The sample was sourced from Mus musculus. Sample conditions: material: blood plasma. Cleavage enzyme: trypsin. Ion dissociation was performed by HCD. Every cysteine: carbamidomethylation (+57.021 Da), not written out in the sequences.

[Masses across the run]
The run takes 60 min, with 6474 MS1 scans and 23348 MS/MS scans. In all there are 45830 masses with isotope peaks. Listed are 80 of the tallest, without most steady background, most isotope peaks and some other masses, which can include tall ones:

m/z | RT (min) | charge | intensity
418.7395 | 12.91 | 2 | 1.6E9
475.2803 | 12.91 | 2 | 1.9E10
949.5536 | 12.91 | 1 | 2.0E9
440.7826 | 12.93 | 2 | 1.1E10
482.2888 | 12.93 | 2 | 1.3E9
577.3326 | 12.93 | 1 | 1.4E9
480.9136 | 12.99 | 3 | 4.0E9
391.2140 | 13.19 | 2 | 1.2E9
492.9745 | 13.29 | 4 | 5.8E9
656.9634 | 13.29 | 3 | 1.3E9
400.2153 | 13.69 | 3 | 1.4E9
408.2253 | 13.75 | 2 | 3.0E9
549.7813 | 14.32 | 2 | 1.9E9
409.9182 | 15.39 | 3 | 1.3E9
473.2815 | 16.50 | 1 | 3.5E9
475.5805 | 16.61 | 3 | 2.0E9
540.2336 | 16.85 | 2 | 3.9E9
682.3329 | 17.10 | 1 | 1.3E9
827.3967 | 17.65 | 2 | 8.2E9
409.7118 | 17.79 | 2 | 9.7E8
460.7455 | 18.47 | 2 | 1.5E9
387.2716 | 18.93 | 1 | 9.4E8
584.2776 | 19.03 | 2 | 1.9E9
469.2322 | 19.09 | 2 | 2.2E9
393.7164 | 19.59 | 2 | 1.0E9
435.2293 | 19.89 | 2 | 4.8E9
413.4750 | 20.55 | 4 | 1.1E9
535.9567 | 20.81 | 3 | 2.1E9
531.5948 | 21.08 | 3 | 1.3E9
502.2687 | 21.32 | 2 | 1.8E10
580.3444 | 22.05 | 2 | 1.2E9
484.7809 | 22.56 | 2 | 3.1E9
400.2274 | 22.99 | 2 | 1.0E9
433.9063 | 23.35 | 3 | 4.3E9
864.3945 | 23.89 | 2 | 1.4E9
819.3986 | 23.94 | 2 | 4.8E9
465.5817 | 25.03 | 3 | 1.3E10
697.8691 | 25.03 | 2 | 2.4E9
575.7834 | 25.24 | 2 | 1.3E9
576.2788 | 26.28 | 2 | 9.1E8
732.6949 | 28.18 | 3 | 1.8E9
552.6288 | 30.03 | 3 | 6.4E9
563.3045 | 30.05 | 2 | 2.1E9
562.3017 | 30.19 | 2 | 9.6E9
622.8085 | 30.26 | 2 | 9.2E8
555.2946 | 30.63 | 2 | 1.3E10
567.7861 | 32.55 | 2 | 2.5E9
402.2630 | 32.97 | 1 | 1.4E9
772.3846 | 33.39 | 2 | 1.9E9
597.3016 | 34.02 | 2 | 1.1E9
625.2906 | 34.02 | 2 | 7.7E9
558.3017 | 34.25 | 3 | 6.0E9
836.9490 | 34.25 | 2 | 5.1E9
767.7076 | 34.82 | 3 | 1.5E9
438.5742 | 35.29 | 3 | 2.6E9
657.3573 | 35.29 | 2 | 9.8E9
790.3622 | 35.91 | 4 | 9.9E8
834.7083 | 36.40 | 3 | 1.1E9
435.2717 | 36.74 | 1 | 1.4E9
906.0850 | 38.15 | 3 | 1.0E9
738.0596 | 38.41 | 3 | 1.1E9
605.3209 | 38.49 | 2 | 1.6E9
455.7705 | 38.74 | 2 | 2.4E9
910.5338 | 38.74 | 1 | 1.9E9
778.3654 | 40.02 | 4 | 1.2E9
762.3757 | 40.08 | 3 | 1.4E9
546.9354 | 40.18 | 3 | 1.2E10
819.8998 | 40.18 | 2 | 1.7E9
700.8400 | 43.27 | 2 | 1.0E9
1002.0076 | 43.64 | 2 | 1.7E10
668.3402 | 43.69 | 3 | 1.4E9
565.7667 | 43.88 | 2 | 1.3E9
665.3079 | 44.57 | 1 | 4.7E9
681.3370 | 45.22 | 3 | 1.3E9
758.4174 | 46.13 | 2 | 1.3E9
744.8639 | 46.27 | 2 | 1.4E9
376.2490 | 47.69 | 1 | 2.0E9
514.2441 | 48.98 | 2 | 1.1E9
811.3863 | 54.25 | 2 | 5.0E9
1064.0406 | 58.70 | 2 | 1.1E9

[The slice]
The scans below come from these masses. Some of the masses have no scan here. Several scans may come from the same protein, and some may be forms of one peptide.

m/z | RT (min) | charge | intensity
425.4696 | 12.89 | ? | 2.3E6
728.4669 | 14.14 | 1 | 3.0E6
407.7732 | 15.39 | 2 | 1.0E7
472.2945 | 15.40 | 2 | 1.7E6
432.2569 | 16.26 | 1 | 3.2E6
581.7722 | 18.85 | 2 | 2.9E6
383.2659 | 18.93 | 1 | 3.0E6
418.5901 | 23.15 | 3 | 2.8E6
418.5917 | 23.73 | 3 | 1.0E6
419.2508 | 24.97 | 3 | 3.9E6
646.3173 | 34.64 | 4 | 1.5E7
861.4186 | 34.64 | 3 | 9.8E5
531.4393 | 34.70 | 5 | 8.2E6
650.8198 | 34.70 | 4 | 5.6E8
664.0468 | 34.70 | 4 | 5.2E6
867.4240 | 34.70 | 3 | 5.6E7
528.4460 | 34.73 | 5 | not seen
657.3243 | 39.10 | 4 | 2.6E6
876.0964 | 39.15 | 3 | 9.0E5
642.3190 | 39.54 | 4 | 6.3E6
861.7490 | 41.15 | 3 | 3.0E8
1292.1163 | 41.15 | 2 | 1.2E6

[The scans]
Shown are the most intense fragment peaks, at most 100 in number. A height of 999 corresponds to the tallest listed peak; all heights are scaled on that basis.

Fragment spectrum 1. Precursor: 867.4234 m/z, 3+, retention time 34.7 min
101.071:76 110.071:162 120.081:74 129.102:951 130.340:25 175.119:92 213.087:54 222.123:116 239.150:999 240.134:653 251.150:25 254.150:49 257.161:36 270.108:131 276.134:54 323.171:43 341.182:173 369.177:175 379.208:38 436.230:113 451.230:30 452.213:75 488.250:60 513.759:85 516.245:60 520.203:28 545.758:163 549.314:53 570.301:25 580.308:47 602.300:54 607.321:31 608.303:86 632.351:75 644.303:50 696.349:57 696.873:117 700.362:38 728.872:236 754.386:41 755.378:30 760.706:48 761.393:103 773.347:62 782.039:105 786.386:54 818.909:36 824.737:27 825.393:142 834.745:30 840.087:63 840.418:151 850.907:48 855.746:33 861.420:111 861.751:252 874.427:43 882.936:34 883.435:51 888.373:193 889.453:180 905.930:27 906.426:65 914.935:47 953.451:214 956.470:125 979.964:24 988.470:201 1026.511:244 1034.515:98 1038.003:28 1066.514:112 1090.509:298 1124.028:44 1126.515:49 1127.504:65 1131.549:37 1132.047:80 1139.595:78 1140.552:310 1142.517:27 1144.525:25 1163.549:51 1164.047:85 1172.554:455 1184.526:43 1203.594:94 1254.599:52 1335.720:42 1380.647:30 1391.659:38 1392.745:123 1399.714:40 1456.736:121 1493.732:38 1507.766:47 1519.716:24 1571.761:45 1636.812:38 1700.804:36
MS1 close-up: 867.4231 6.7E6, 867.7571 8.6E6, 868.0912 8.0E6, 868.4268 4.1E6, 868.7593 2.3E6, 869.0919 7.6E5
Fragment assignments:
239.150,b2-H2O
240.134,b2-NH3
1172.554,y21^2
1140.552,y21-CH4SO^2
1090.509,y9
861.751,prec-NH3^3
1026.511,y9-CH4SO
728.872,y13^2
953.451,y8
988.470,y17^2
889.453,y8-CH4SO
369.177,int. PDGV
341.182,int. KPD
545.758,y9^2
110.071,immonium H
825.393,y7
270.108,int. PDG
956.470,y17-CH4SO^2
1392.745,y13-CH4SO
1456.736,y13
696.873,y13-CH4SO^2
436.230,y4
1066.514,y19^2
861.420,prec-H2O^3
782.039,y21^3
761.393,y7-CH4SO
1034.515,y19-CH4SO^2
1203.594,y10
175.119,y1
608.303,b6-NH3
513.759,y9-CH4SO^2
1164.047,y21-NH3^2
1139.595,y10-CH4SO
101.071,a1
452.213,b4-NH3
632.351,y6-CH4SO
120.081,b2-H2O^2
1127.504,b10-NH3
906.426,y16-NH3^2
516.245,int. PDGVF
696.349,y6
602.300,y10^2
213.087,int. PD
276.134,int. FQ
786.386,y14^2
549.314,y5
883.435,b8-NH3
1163.549,y21-H2O^2
644.303,int. PDGVFQ
1126.515,b10-H2O
254.150,int. GPV
850.907,y15^2
914.935,y16^2
1507.766,y14-CH4SO
1571.761,y14
1124.028,y20^2
1184.526,b11-NH3
1335.720,y12-CH4SO
754.386,b7-H2O
1399.714,y12
1493.732,b14-NH3
1636.812,y15-CH4SO
700.362,y12^2
379.208,y3
257.161,b2
818.909,y15-CH4SO^2
1700.804,y15
882.936,y16-CH4SO^2
607.321,b6-H2O
755.378,b7-NH3
451.230,b4-H2O
1380.647,b13-NH3
1038.003,y18^2
520.203,int. FQED
824.737,y22^3
905.930,y16-H2O^2
570.301,y10-CH4SO^2
251.150,int. IH
1144.525,b10
979.964,y17-NH3^2
Top hit: QKPDGVFQEDGPVIHQEM[Oxidation]IGGFR
Match confidence: very high, 99%

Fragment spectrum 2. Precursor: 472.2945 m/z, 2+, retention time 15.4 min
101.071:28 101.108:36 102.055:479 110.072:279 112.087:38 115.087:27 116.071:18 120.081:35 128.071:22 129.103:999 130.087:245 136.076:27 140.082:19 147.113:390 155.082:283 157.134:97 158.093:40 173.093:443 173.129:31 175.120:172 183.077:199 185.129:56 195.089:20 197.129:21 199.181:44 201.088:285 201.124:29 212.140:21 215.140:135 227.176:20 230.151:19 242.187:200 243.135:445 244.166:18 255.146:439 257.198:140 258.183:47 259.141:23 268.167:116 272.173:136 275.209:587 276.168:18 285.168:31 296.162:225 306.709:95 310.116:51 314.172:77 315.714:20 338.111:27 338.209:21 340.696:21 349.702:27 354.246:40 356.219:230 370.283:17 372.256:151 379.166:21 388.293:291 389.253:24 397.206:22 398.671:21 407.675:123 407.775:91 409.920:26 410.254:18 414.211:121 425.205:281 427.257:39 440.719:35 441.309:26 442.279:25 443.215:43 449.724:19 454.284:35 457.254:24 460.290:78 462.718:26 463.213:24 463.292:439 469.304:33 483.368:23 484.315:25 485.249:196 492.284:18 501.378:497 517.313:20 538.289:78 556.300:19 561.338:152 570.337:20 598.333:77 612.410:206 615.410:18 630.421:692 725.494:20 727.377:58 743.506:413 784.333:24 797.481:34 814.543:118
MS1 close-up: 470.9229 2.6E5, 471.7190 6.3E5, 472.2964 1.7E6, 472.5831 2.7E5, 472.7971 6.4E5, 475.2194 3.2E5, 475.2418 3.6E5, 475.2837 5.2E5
Fragment assignments:
129.103,y1-H2O
630.421,y5
275.209,y2
501.378,y4
102.055,a1
243.135,int. LE
173.093,a2
463.292,prec-H2O^2
743.506,y6
147.113,y1
388.293,y3
201.088,b2
425.205,b4-H2O
130.087,y1-NH3
356.219,int. LEL
296.162,b3-H2O
612.410,y5-H2O
242.187,int. IK
183.077,b2-H2O
372.256,y6^2
257.198,y2-H2O
215.140,int. LE-CO
814.543,y7
157.134,int. AL-CO
306.709,y5-H2O^2
407.775,y7^2
538.289,b5-H2O
314.172,b3
185.129,int. AL
258.183,y2-NH3
199.181,int. LI-CO
443.215,b4
427.257,int. ALEL
101.108,immonium K
797.481,b7
469.304,int. LELI
484.315,int. ELIK
483.368,y4-H2O
338.209,int. LEL-H2O
725.494,y6-H2O
315.714,y5^2
227.176,int. LI
556.300,b5
370.283,y3-H2O
Top hit: EALELIKK
Match confidence: very high, 99%

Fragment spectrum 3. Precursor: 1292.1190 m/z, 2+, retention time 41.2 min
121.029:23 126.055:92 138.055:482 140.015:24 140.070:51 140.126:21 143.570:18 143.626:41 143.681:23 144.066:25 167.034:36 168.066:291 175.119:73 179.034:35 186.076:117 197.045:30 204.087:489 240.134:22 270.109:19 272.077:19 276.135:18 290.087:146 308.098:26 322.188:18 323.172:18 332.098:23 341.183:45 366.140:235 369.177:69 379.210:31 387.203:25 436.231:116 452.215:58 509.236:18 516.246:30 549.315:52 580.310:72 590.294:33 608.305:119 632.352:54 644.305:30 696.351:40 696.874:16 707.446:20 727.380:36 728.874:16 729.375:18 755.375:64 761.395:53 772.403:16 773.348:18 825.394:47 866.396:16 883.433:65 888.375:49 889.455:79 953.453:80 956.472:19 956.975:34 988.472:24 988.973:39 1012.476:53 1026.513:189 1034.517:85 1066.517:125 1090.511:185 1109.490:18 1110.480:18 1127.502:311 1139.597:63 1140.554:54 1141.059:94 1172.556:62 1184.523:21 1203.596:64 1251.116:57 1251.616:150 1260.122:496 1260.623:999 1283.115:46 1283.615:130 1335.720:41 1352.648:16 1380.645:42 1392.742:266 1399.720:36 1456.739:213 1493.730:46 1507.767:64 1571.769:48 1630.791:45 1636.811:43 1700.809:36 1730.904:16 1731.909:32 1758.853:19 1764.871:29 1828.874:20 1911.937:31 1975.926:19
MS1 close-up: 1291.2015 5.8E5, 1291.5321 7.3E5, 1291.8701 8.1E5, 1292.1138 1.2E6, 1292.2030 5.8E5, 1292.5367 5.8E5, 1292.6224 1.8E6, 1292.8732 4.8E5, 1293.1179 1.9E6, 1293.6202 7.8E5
Against scan 1, the neutral mass is about 17.02 Da lighter. Shared peaks include scan 1's y12, y13, y13^2, y14, y15, y17^2, y19^2 and y21^2. Moved by the same mass: that scan's b2 to 240.134, b10 to 1127.502.
Fragment assignments:
1260.623,prec-CH4SO^2 M+1
1260.122,prec-CH4SO^2
1127.502,b10
1392.742,y13-CH4SO
1456.739,y13
1026.513,y9-CH4SO
1090.511,y9
1283.615,prec-NH3^2
1066.517,y19^2
608.305,b6
436.231,y4
1141.059,y21-CH4SO^2 M+1
1034.517,y19-CH4SO^2
953.453,y8
889.455,y8-CH4SO
175.119,y1
580.310,a6
369.177,int. PDGV
883.433,b8
1507.767,y14-CH4SO
1203.596,y10
755.375,b7
1139.597,y10-CH4SO
1172.556,y21^2
452.215,b4
1140.554,y21-CH4SO^2
632.352,y6-CH4SO
1012.476,b9
761.395,y7-CH4SO
549.315,y5
1571.769,y14
825.394,y7
1283.115,prec-H2O^2
1493.730,b14
1630.791,b15
341.183,int. KPD
1636.811,y15-CH4SO
1380.645,b13
1335.720,y12-CH4SO
696.351,y6
988.973,y17^2 M+1
1399.720,y12
727.380,a7
1700.809,y15
956.975,y17-CH4SO^2 M+1
590.294,b6-H2O
1911.937,y17-CH4SO
379.210,y3
644.305,int. PDGVFQ
516.246,int. PDGVF
1764.871,y16-CH4SO
988.472,y17^2
240.134,b2
1184.523,b11
1828.874,y16
956.472,y17-CH4SO^2
1758.853,b16
270.109,int. PDG
1975.926,y17
729.375,y13^2 M+1
509.236,b5
1109.490,b10-H2O
322.188,y2
1110.480,b10-NH3
696.874,y13-CH4SO^2
1352.648,a13
728.874,y13^2
Top hit: [Gln->pyro-Glu]-QKPDGVFQEDGPVIHQEM[Oxidation]IGGFR
Match confidence: very high, 99%

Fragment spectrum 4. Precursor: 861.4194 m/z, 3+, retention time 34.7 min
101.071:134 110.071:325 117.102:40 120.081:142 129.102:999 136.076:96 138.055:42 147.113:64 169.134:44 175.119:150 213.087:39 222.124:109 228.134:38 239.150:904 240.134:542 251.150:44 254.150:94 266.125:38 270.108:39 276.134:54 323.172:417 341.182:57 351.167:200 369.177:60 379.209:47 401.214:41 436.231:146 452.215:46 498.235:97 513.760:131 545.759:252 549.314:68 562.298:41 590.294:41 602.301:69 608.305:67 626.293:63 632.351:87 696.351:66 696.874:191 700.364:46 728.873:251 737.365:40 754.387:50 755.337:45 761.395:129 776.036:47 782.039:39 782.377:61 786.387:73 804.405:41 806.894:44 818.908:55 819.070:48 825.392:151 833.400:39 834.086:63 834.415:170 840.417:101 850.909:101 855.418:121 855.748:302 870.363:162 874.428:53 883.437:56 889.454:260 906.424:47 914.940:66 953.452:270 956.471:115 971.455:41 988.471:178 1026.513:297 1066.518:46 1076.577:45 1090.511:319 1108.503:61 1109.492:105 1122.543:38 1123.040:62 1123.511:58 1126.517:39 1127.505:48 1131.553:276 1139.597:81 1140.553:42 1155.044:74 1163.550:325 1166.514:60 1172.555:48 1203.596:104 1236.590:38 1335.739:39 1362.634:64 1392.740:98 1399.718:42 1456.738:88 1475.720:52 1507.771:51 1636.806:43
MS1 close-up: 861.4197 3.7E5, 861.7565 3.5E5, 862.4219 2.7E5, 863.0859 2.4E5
Fragment assignments: no ion series assigned
Top hit: no reliable match

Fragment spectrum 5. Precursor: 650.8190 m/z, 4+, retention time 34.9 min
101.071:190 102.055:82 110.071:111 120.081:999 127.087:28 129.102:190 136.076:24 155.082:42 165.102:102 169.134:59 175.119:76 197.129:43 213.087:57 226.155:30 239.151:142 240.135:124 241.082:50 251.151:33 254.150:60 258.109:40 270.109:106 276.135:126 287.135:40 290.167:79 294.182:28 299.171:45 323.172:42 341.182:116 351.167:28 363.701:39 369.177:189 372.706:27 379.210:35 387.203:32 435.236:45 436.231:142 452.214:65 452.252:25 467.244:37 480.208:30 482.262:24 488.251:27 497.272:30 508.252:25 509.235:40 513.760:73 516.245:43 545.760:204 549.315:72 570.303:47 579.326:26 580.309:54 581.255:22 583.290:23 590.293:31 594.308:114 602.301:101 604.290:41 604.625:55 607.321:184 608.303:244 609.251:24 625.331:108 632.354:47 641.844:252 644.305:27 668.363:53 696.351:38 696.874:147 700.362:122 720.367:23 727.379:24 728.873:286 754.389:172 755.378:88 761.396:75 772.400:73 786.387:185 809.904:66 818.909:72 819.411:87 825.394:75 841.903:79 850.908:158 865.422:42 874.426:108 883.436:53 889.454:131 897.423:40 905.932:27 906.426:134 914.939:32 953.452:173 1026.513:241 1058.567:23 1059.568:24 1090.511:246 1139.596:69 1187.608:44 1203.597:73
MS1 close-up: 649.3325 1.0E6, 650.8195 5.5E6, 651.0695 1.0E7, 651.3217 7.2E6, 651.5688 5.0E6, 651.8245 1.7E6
The same neutral mass as scan 1, at another charge and at about the same time. The peaks in common include that scan's y9^2, y10, y10^2, y12^2, y13^2, y14^2, y15^2 and y16^2.
Fragment assignments:
120.081,b2-H2O^2
728.873,y13^2
1090.511,y9
608.303,b6-NH3
1026.513,y9-CH4SO
545.760,y9^2
101.071,a1
369.177,int. PDGV
786.387,y14^2
607.321,b6-H2O
953.452,y8
754.389,b7-H2O
850.908,y15^2
696.874,y13-CH4SO^2
436.231,y4
239.151,b2-H2O
906.426,y16-NH3^2
889.454,y8-CH4SO
276.135,int. FQ
240.135,b2-NH3
700.362,y12^2
341.182,int. KPD
110.071,immonium H
625.331,b6
270.109,int. PDG
602.301,y10^2
755.378,b7-NH3
819.411,y15-CH4SO^2 M+1
102.055,immonium E
841.903,y15-H2O^2
175.119,y1
825.394,y7
761.396,y7-CH4SO
772.400,b7
1203.597,y10
513.760,y9-CH4SO^2
549.315,y5
818.909,y15-CH4SO^2
1139.596,y10-CH4SO
452.214,b4-NH3
254.150,int. GPV
169.134,int. PV-CO
213.087,int. PD
668.363,y12-CH4SO^2
883.436,b8-NH3
570.303,y10-CH4SO^2
632.354,y6-CH4SO
197.129,int. PV
516.245,int. PDGVF
155.082,int. GP
509.235,b5-NH3
258.109,int. QE
696.351,y6
467.244,y12^3
379.210,y3
251.151,int. IH
914.939,y16^2
226.155,int. KP
127.087,int. GP-CO
905.932,y16-H2O^2
644.305,int. PDGVFQ
508.252,b5-H2O
720.367,y13-NH3^2
Top hit: QKPDGVFQEDGPVIHQEM[Oxidation]IGGFR
Match confidence: very high, 99%

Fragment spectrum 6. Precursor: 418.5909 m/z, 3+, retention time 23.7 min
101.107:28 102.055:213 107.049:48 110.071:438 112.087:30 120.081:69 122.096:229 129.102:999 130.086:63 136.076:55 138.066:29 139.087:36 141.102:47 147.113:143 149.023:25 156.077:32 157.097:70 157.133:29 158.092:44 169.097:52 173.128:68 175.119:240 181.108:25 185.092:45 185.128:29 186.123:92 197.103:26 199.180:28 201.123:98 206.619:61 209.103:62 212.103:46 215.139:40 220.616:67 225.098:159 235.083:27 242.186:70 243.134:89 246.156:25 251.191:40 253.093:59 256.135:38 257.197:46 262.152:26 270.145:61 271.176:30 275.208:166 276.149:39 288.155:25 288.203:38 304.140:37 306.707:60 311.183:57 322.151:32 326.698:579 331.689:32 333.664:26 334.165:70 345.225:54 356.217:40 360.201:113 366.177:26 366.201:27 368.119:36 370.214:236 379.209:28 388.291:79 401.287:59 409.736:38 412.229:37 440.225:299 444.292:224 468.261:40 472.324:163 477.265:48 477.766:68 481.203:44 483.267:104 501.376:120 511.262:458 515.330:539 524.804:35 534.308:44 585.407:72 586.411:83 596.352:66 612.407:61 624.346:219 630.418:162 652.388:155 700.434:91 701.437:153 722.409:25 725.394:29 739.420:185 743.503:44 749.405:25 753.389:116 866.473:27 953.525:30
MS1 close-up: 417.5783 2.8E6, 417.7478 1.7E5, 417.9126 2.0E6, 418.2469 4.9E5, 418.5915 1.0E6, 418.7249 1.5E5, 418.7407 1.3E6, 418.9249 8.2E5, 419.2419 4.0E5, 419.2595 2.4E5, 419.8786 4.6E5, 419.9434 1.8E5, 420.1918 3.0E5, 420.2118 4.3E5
Against scan 2, the neutral mass is about 310.18 Da heavier. Shared peaks include scan 2's y1, y2, y3, y4, y5 and y6. Shifted by that mass: scan 2's b2 to 511.262 (b4 here), b3 to 624.346 (b5 here), b4 to 753.389 (b6 here), b5 to 866.473 (b7 here).
Fragment assignments:
129.102,y1-H2O
511.262,b4
440.225,b3
624.346,b5
102.055,immonium E
275.208,y2
630.418,y5
147.113,y1
501.376,y4
753.389,b6
483.267,a4
388.291,y3
220.616,b3^2
596.352,a5
130.086,y1-NH3
612.407,y5-H2O
306.707,y5-H2O^2
311.183,b2
257.197,y2-H2O
212.103,b3-NH3^2
743.503,y6
251.191,y4^2
356.217,int. LEL
256.135,b4^2
412.229,a3
112.087,immonium R-NH3
725.394,a6
101.107,immonium K
866.473,b7
Top hit: [Delta:H(2)C(2)]-RQEALELIKK
Match confidence: moderate, 80%

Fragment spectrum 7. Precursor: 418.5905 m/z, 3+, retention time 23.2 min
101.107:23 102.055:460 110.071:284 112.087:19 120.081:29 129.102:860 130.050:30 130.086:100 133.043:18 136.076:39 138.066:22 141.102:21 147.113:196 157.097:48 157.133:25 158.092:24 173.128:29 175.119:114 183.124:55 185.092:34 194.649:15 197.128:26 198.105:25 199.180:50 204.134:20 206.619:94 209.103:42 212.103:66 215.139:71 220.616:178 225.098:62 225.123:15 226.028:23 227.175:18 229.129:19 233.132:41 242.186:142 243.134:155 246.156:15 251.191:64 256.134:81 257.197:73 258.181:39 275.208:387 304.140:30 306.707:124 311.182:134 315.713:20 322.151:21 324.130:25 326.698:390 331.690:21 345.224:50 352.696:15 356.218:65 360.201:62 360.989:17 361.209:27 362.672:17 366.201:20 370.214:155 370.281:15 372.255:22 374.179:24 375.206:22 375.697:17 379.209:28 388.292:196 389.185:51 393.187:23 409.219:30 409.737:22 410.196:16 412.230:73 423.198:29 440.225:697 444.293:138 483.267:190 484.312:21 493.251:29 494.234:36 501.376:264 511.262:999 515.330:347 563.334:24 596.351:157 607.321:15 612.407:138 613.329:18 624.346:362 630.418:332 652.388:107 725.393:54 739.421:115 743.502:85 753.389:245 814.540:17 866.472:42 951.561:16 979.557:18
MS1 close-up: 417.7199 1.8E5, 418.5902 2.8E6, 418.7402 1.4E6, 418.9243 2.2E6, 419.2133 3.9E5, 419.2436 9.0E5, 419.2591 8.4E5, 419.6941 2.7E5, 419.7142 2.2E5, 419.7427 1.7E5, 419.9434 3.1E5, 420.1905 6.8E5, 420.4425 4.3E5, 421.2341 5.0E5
Compared with scan 2, this peptide measures about 310.18 Da heavier. The peaks in common include scan 2's y2, y3, y4, y5, y5^2, y6, y6^2 and y7. Shifted by that mass: that scan's b2 to 511.262 (b4 here), b3 to 624.346 (b5 here), b4 to 753.389 (b6 here), b5 to 866.472 (b7 here).
Fragment assignments:
511.262,b4
129.102,y1-H2O
440.225,b3
102.055,immonium E
275.208,y2
624.346,b5
630.418,y5
501.376,y4
753.389,b6
388.292,y3
147.113,y1
483.267,a4
220.616,b3^2
596.351,a5
243.134,int. LE
242.186,int. IK
612.407,y5-H2O
311.182,b2
306.707,y5-H2O^2
130.086,y1-NH3
743.502,y6
256.134,b4^2
412.230,a3
257.197,y2-H2O
215.139,int. LE-CO
212.103,b3-NH3^2
356.218,int. LEL
251.191,y4^2
183.124,b1
725.393,a6
199.180,int. LI-CO
866.472,b7
258.181,y2-NH3
494.234,b4-NH3
423.198,b3-NH3
493.251,b4-H2O
101.107,immonium K
372.255,y6^2
484.312,int. ELIK
315.713,y5^2
112.087,immonium R-NH3
227.175,int. LI
979.557,b8
814.540,y7
951.561,a8
225.123,int. LE-H2O
607.321,b5-NH3
370.281,y3-H2O
194.649,y3^2
Top hit: [Delta:H(2)C(2)]-RQEALELIKK
Match confidence: high, 90%

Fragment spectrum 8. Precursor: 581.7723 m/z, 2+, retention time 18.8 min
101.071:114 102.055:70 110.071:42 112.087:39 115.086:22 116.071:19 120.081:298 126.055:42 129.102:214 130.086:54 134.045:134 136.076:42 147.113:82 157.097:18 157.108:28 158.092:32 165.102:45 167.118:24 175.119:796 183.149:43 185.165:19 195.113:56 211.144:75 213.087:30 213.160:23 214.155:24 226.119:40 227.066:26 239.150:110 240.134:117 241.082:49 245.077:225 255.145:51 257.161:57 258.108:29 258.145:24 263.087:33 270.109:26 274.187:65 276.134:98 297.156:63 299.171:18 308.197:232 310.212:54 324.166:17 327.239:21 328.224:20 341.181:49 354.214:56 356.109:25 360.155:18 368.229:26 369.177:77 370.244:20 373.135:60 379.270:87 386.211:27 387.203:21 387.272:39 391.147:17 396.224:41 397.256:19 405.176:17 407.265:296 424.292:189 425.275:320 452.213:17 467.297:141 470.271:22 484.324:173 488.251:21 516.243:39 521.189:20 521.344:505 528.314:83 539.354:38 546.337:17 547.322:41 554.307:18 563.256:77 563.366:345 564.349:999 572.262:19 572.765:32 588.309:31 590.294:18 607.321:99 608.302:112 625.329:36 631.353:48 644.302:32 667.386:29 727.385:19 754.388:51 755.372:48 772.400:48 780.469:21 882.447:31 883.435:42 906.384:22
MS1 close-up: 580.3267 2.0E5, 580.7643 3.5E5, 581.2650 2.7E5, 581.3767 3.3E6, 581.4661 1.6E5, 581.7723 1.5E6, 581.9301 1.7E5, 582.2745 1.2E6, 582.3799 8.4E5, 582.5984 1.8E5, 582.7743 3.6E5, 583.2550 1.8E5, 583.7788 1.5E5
Compared with scan 1, the neutral mass is about 1437.72 Da lighter. Shared peaks include that scan's b2. Shifted by that mass: that scan's y14 to 134.045 (y1 here), y15 to 263.087 (y2 here).
Fragment assignments:
120.081,immonium F
245.077,y2-H2O
134.045,y1
240.134,b2-NH3
101.071,a1
608.302,b6-NH3
239.150,b2-H2O
607.321,b6-H2O
369.177,int. PDGV
102.055,immonium E
373.135,y3-H2O
257.161,b2
354.214,b3
754.388,b7-H2O
341.181,int. KPD
772.400,b7
755.372,b7-NH3
883.435,b8-NH3
516.243,int. PDGVF
625.329,b6
263.087,y2
644.302,int. PDGVFQ
572.765,prec-H2O^2
882.447,b8-H2O
270.109,int. PDG
906.384,y8
521.189,y4-NH3
391.147,y3
405.176,int. FQE
452.213,b4-NH3
Top hit: QKPDGVFQED
Match confidence: very high, 99%

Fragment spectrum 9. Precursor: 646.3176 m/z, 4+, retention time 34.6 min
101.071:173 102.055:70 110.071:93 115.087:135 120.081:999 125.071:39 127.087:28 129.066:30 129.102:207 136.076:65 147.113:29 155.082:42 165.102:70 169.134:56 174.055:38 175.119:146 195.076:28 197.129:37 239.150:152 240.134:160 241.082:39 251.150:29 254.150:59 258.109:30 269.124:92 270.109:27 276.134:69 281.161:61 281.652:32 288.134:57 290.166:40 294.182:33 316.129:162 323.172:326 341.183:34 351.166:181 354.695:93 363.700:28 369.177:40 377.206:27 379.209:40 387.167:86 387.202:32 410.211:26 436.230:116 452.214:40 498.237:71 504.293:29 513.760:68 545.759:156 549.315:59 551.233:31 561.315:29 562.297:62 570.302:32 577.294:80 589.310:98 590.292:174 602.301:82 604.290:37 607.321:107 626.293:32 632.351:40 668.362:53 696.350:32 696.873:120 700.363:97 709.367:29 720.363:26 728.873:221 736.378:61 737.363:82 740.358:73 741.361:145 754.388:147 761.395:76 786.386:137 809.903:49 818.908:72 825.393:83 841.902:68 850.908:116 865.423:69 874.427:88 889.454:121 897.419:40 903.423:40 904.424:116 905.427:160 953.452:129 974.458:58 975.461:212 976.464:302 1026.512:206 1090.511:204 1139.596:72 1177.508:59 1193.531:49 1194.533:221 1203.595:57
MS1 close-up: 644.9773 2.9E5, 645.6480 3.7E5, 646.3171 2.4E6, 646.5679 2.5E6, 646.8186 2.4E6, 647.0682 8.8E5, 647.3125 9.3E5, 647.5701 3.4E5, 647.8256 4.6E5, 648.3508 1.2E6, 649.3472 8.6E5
Against scan 5, this peptide measures about 18.01 Da lighter. The peaks in common include that scan's y9, y9^2, y10, y10^2, y12^2, y13^2, y14^2 and y15^2. Shifted by that mass: that scan's b6 to 607.321, b7 to 754.388.
Fragment assignments:
120.081,b2-H2O^2
323.172,int. KPD[Dehydrated]
728.873,y13^2
1026.512,y9-CH4SO
1090.511,y9
351.166,int. PD[Dehydrated]GV
590.292,b6-NH3
101.071,a1
240.134,b2-NH3
545.759,y9^2
239.150,b2-H2O
754.388,b7
175.119,y1
786.386,y14^2
953.452,y8
889.454,y8-CH4SO
696.873,y13-CH4SO^2
436.230,y4
850.908,y15^2
607.321,b6
589.310,b6-H2O
700.363,y12^2
110.071,immonium H
825.393,y7
737.363,b7-NH3
602.301,y10^2
761.395,y7-CH4SO
1139.596,y10-CH4SO
818.908,y15-CH4SO^2
498.237,int. PD[Dehydrated]GVF
102.055,immonium E
276.134,int. FQ
865.423,b8-NH3
841.902,y15-H2O^2
513.760,y9-CH4SO^2
736.378,b7-H2O
549.315,y5
254.150,int. GPV
1203.595,y10
169.134,int. PV-CO
668.362,y12-CH4SO^2
155.082,int. GP
369.177,int. DGPV
379.209,y3
632.351,y6-CH4SO
197.129,int. PV
570.302,y10-CH4SO^2
696.350,y6
626.293,int. PD[Dehydrated]GVFQ
258.109,int. QE
251.150,int. IH
127.087,int. GP-CO
195.076,int. PD[Dehydrated]
270.109,int. DGP
720.363,y13-NH3^2
Top hit: QKPD[Dehydrated]GVFQEDGPVIHQEM[Oxidation]IGGFR
Match confidence: moderate, 75%

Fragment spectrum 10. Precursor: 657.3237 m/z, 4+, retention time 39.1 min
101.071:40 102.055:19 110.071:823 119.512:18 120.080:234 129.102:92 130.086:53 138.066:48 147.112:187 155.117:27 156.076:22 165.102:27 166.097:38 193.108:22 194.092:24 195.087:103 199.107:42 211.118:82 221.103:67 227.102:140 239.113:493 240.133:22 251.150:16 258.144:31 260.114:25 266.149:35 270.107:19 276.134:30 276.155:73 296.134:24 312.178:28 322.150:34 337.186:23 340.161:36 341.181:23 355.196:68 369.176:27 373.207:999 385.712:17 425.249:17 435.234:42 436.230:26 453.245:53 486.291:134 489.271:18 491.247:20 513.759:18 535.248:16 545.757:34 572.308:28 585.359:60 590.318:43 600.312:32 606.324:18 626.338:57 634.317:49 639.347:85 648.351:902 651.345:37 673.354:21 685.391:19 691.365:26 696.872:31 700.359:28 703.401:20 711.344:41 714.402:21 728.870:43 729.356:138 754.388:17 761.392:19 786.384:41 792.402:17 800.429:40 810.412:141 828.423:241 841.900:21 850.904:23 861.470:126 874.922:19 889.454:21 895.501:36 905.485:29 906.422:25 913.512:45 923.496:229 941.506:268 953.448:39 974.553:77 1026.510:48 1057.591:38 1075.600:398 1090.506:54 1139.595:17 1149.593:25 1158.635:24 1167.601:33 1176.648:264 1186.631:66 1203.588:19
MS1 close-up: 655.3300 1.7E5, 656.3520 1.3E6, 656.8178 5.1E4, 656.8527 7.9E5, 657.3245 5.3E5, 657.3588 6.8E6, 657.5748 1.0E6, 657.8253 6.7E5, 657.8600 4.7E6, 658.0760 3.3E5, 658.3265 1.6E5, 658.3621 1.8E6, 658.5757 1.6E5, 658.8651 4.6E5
Fragment assignments: no ion series assigned
Top hit: unidentified

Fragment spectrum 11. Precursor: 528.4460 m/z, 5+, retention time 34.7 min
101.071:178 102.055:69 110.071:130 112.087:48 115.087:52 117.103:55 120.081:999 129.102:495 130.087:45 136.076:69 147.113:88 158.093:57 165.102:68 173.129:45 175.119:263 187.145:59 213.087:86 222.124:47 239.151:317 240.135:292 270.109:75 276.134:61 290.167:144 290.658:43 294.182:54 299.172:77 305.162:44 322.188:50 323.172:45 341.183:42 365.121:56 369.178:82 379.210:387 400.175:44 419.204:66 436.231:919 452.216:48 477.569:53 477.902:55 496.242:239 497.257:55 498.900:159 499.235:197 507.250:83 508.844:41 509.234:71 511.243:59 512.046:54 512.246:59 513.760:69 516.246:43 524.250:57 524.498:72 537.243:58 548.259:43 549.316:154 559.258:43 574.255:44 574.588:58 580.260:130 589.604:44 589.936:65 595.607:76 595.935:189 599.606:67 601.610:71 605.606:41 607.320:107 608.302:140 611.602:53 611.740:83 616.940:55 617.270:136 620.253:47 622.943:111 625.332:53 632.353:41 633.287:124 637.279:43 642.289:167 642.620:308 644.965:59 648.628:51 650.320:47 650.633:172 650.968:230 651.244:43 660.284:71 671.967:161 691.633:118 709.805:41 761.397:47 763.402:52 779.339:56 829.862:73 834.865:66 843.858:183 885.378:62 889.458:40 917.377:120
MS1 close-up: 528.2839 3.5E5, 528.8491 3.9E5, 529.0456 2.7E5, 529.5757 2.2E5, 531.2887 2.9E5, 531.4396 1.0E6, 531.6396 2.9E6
Fragment assignments:
120.081,b2-H2O^2
436.231,y4
379.210,y3
239.151,b2-H2O
240.135,b2-NH3
175.119,y1
101.071,a1
671.967,y17^3
549.316,y5
608.302,b6-NH3
580.260,y15^3
110.071,immonium H
622.943,y16^3
607.320,b6-H2O
213.087,int. PD
611.740,b11-NH3^2
369.178,int. PDGV
270.109,int. PDG
509.234,b5-NH3
102.055,immonium E
419.204,y4-NH3
834.865,b15-NH3^2
276.134,int. FQ
537.243,y9-NH3^2
158.093,y1-NH3
625.332,b6
322.188,y2
452.216,b4-NH3
112.087,immonium R-NH3
620.253,b11^2
761.397,y7-CH4SO
305.162,y2-NH3
516.246,int. PDGVF
341.183,int. KPD
709.805,b13-NH3^2
632.353,y6-CH4SO
889.458,y8-CH4SO
Top hit: QKPDGVFQEDGPVIHQEM[Oxidation]IGGFR and a calcium ion in place of two protons (+37.947 Da), position not fixed by the fragments
Match confidence: very low, 35%

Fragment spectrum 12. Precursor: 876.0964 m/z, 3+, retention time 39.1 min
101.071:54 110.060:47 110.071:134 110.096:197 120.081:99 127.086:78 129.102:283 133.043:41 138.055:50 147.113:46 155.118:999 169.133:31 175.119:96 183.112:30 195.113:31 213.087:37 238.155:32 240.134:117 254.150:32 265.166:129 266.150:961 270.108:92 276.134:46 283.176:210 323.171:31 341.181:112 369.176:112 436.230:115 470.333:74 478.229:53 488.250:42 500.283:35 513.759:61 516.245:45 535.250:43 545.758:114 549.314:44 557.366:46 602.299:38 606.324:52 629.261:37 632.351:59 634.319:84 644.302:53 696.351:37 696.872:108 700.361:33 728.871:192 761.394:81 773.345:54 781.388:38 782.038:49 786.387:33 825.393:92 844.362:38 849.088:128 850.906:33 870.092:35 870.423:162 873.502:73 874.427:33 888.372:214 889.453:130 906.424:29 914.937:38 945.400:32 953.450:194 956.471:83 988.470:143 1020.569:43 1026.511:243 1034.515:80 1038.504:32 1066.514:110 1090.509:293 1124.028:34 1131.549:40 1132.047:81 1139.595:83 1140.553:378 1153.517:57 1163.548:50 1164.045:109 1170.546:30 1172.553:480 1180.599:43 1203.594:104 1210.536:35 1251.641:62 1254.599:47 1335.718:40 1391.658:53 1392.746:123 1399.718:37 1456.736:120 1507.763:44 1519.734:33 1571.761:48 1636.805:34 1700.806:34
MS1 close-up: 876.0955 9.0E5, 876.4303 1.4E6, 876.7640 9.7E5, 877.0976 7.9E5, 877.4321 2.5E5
Fragment assignments: no ion series assigned
Top hit: no peptide assigned

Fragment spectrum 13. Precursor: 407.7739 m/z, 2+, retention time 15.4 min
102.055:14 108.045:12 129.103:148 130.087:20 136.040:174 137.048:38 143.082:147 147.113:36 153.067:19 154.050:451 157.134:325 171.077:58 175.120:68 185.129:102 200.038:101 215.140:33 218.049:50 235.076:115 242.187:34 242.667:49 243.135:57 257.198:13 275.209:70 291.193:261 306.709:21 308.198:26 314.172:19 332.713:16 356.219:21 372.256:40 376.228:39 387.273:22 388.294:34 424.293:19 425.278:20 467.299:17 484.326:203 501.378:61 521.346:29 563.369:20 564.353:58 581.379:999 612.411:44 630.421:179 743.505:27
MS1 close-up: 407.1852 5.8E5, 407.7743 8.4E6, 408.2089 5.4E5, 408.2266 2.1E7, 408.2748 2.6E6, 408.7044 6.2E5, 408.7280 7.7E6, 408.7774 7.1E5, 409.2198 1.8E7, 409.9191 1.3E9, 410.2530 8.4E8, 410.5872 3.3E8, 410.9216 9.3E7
Relative to scan 2, this peptide measures about 129.04 Da lighter. The peaks in common include that scan's y1, y2, y3, y4, y5, y6 and y6^2. Shifted by that mass: scan 2's b3 to 185.129 (b2 here), b4 to 314.172 (b3 here).
Fragment assignments:
157.134,a2
630.421,y5
129.103,y1-H2O
185.129,b2
275.209,y2
501.378,y4
612.411,y5-H2O
372.256,y6^2
147.113,y1
388.294,y3
743.505,y6
356.219,int. LEL
306.709,y5-H2O^2
130.087,y1-NH3
314.172,b3
102.055,immonium E
257.198,y2-H2O
Top hit: ALELIKK
Match confidence: very high, 99%

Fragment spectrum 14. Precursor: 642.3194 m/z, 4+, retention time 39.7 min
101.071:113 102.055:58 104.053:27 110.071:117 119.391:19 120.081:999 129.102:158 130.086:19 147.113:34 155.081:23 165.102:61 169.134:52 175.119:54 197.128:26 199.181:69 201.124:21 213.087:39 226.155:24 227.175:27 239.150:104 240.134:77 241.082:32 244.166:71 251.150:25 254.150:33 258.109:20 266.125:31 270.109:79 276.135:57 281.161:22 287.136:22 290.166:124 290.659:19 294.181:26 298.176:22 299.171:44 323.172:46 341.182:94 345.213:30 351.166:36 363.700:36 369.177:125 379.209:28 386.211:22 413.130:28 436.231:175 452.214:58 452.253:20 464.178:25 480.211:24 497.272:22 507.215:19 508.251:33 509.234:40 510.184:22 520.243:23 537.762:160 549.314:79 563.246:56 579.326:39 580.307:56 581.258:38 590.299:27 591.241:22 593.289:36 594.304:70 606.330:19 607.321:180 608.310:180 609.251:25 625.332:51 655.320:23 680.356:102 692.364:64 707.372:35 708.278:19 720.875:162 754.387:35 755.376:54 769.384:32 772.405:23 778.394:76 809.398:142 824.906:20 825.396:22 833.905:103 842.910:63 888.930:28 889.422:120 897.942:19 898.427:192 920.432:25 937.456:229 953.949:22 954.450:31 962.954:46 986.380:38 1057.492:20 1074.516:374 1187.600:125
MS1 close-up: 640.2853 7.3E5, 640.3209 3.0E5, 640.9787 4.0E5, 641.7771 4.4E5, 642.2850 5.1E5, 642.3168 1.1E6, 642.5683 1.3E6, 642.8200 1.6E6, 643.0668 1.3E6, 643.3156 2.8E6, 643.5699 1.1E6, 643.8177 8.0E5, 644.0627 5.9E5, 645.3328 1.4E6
Fragment assignments: no ion series assigned
Top hit: no reliable match

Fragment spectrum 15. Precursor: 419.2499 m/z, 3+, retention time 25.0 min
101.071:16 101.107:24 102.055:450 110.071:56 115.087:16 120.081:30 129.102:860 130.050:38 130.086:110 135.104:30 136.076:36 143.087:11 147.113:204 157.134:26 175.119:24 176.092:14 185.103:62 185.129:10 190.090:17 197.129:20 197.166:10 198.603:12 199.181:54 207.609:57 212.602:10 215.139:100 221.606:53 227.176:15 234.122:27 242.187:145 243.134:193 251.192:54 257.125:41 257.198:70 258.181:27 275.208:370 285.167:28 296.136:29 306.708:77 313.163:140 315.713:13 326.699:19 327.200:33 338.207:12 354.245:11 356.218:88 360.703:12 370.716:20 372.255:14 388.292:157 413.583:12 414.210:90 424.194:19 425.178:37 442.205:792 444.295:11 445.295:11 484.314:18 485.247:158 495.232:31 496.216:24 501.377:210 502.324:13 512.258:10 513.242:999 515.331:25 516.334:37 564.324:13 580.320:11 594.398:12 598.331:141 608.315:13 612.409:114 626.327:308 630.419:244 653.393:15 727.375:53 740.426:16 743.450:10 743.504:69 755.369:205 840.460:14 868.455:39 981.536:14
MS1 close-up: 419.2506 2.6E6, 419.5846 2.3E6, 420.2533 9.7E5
Against scan 7, the neutral mass is about 1.98 Da heavier. The peaks in common include scan 7's y2, y3, y4, y4^2, y5, y5^2, y6 and y6^2. Moved by the same mass, divided by the ion's charge: that scan's b1 to 185.103, b2 to 313.163, b3 to 442.205, b3^2 to 221.606, b4 to 513.242.
Fragment assignments:
513.242,b4
129.102,y1-H2O
442.205,b3
102.055,immonium E
275.208,y2
626.327,b5
630.419,y5
501.377,y4
755.369,b6
147.113,y1
243.134,int. LE
485.247,a4
388.292,y3
242.187,int. IK
598.331,a5
313.163,b2
612.409,y5-H2O
130.086,y1-NH3
215.139,int. LE-CO
414.210,a3
356.218,int. LEL
306.708,y5-H2O^2
257.198,y2-H2O
743.504,y6
185.103,b1
251.192,y4^2
199.181,int. LI-CO
727.375,a6
221.606,b3^2
257.125,b4^2
868.455,b7
425.178,b3-NH3
495.232,b4-H2O
296.136,b2-NH3
285.167,a2
258.181,y2-NH3
157.134,int. AL-CO
101.107,immonium K
496.216,b4-NH3
424.194,b3-H2O
484.314,int. ELIK
101.071,immonium Q
227.176,int. LI
372.255,y6^2
840.460,a7
981.536,b8
608.315,b5-H2O
315.713,y5^2
338.207,int. LEL-H2O
185.129,int. AL
212.602,b3-H2O^2
Top hit: [Formyl]-RQEALELIKK
Match confidence: high, 90%

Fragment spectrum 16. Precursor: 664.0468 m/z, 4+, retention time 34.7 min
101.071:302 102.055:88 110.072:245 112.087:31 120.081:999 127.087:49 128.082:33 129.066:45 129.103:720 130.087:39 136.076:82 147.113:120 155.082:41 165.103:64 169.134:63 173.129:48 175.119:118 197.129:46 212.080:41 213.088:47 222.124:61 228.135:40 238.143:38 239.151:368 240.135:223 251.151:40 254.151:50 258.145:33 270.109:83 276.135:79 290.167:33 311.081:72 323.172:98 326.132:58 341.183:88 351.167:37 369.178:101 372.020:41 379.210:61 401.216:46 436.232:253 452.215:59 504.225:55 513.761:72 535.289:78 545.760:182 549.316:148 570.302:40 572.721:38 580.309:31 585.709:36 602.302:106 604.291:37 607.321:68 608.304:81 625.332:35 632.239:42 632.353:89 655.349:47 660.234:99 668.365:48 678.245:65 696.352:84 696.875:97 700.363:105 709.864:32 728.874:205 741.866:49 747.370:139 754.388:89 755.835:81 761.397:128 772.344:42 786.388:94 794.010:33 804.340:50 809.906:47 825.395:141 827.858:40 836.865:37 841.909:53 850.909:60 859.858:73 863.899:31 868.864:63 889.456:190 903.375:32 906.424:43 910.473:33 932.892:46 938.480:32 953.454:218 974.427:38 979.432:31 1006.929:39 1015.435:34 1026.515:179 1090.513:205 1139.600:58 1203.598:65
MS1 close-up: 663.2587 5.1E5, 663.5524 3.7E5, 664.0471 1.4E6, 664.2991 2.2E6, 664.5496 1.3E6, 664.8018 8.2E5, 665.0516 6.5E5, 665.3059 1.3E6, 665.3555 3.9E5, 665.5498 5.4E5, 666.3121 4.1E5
Relative to scan 1, this peptide measures about 52.91 Da heavier. The peaks in common include that scan's y9, y9^2, y10, y10^2, y12^2, y13^2, y14^2 and y15^2.
Fragment assignments:
120.081,b2-H2O^2
239.151,b2-H2O
101.071,a1
436.232,y4
110.072,immonium H
240.135,b2-NH3
953.454,y8
1090.513,y9
728.874,y13^2
889.456,y8-CH4SO
545.760,y9^2
1026.515,y9-CH4SO
549.316,y5
825.395,y7
761.397,y7-CH4SO
175.119,y1
602.302,y10^2
700.363,y12^2
369.178,int. DGPV
660.234,b6-H2O
696.875,y13-CH4SO^2
786.388,y14^2
754.388,y14-CH4SO^2
632.353,y6-CH4SO
102.055,immonium E
696.352,y6
270.109,int. DGP
276.135,int. FQ
513.761,y9-CH4SO^2
678.245,b6
1203.598,y10
169.134,int. PV-CO
379.210,y3
850.909,y15^2
1139.600,y10-CH4SO
841.909,y15-H2O^2
254.151,int. GPV
127.087,int. GP-CO
668.365,y12-CH4SO^2
197.129,int. PV
906.424,y16-NH3^2
155.082,int. GP
228.135,int. IGG
570.302,y10-CH4SO^2
251.151,int. IH
112.087,immonium R-NH3
Top hit: QKPDGVFQEDGPVIHQEM[Oxidation]IGGFR + an iron(III) ion in place of three protons (+52.911 Da) (site open)
Match confidence: high, 90%

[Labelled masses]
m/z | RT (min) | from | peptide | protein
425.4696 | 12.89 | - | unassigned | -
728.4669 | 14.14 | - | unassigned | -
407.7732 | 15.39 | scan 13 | ALELIKK | C3
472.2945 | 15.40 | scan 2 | EALELIKK | C3
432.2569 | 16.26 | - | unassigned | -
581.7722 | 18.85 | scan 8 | QKPDGVFQED | C3
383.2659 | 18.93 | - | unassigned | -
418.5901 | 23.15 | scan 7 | [Delta:H(2)C(2)]-RQEALELIKK | C3
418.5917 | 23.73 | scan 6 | [Delta:H(2)C(2)]-RQEALELIKK (uncertain) | C3, if the peptide is right
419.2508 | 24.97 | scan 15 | [Formyl]-RQEALELIKK | C3
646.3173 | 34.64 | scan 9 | QKPD[Dehydrated]GVFQEDGPVIHQEM[Oxidation]IGGFR (uncertain) | C3, if the peptide is right
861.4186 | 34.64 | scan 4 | unassigned | -
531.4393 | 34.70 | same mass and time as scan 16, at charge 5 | QKPDGVFQEDGPVIHQEM[Oxidation]IGGFR with an iron(III) ion in place of three protons (+52.911 Da) (unlocalised) | C3
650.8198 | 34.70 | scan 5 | QKPDGVFQEDGPVIHQEM[Oxidation]IGGFR | C3
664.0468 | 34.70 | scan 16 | QKPDGVFQEDGPVIHQEM[Oxidation]IGGFR + an iron(III) ion in place of three protons (+52.911 Da) (site open) | C3
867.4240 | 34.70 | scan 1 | QKPDGVFQEDGPVIHQEM[Oxidation]IGGFR | C3
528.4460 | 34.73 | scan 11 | QKPDGVFQEDGPVIHQEM[Oxidation]IGGFR + a calcium ion in place of two protons (+37.947 Da) (site open) (only a guess) | C3, if the peptide is right
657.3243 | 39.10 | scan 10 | unassigned | -
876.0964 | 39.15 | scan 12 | unassigned | -
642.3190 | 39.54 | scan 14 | unassigned | -
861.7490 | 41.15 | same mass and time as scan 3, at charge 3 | [Gln->pyro-Glu]-QKPDGVFQEDGPVIHQEM[Oxidation]IGGFR | C3
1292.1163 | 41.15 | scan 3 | [Gln->pyro-Glu]-QKPDGVFQEDGPVIHQEM[Oxidation]IGGFR | C3

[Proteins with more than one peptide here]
- Scans 1, 2, 3, 5, 7, 8, 13, 15 and 16: 5 peptides of Complement C3 (C3, P01027). These scans cover residues 1042-1051 and 1112-1134 of its 1663 residues. Scans 6, 9 and 11 may belong here too.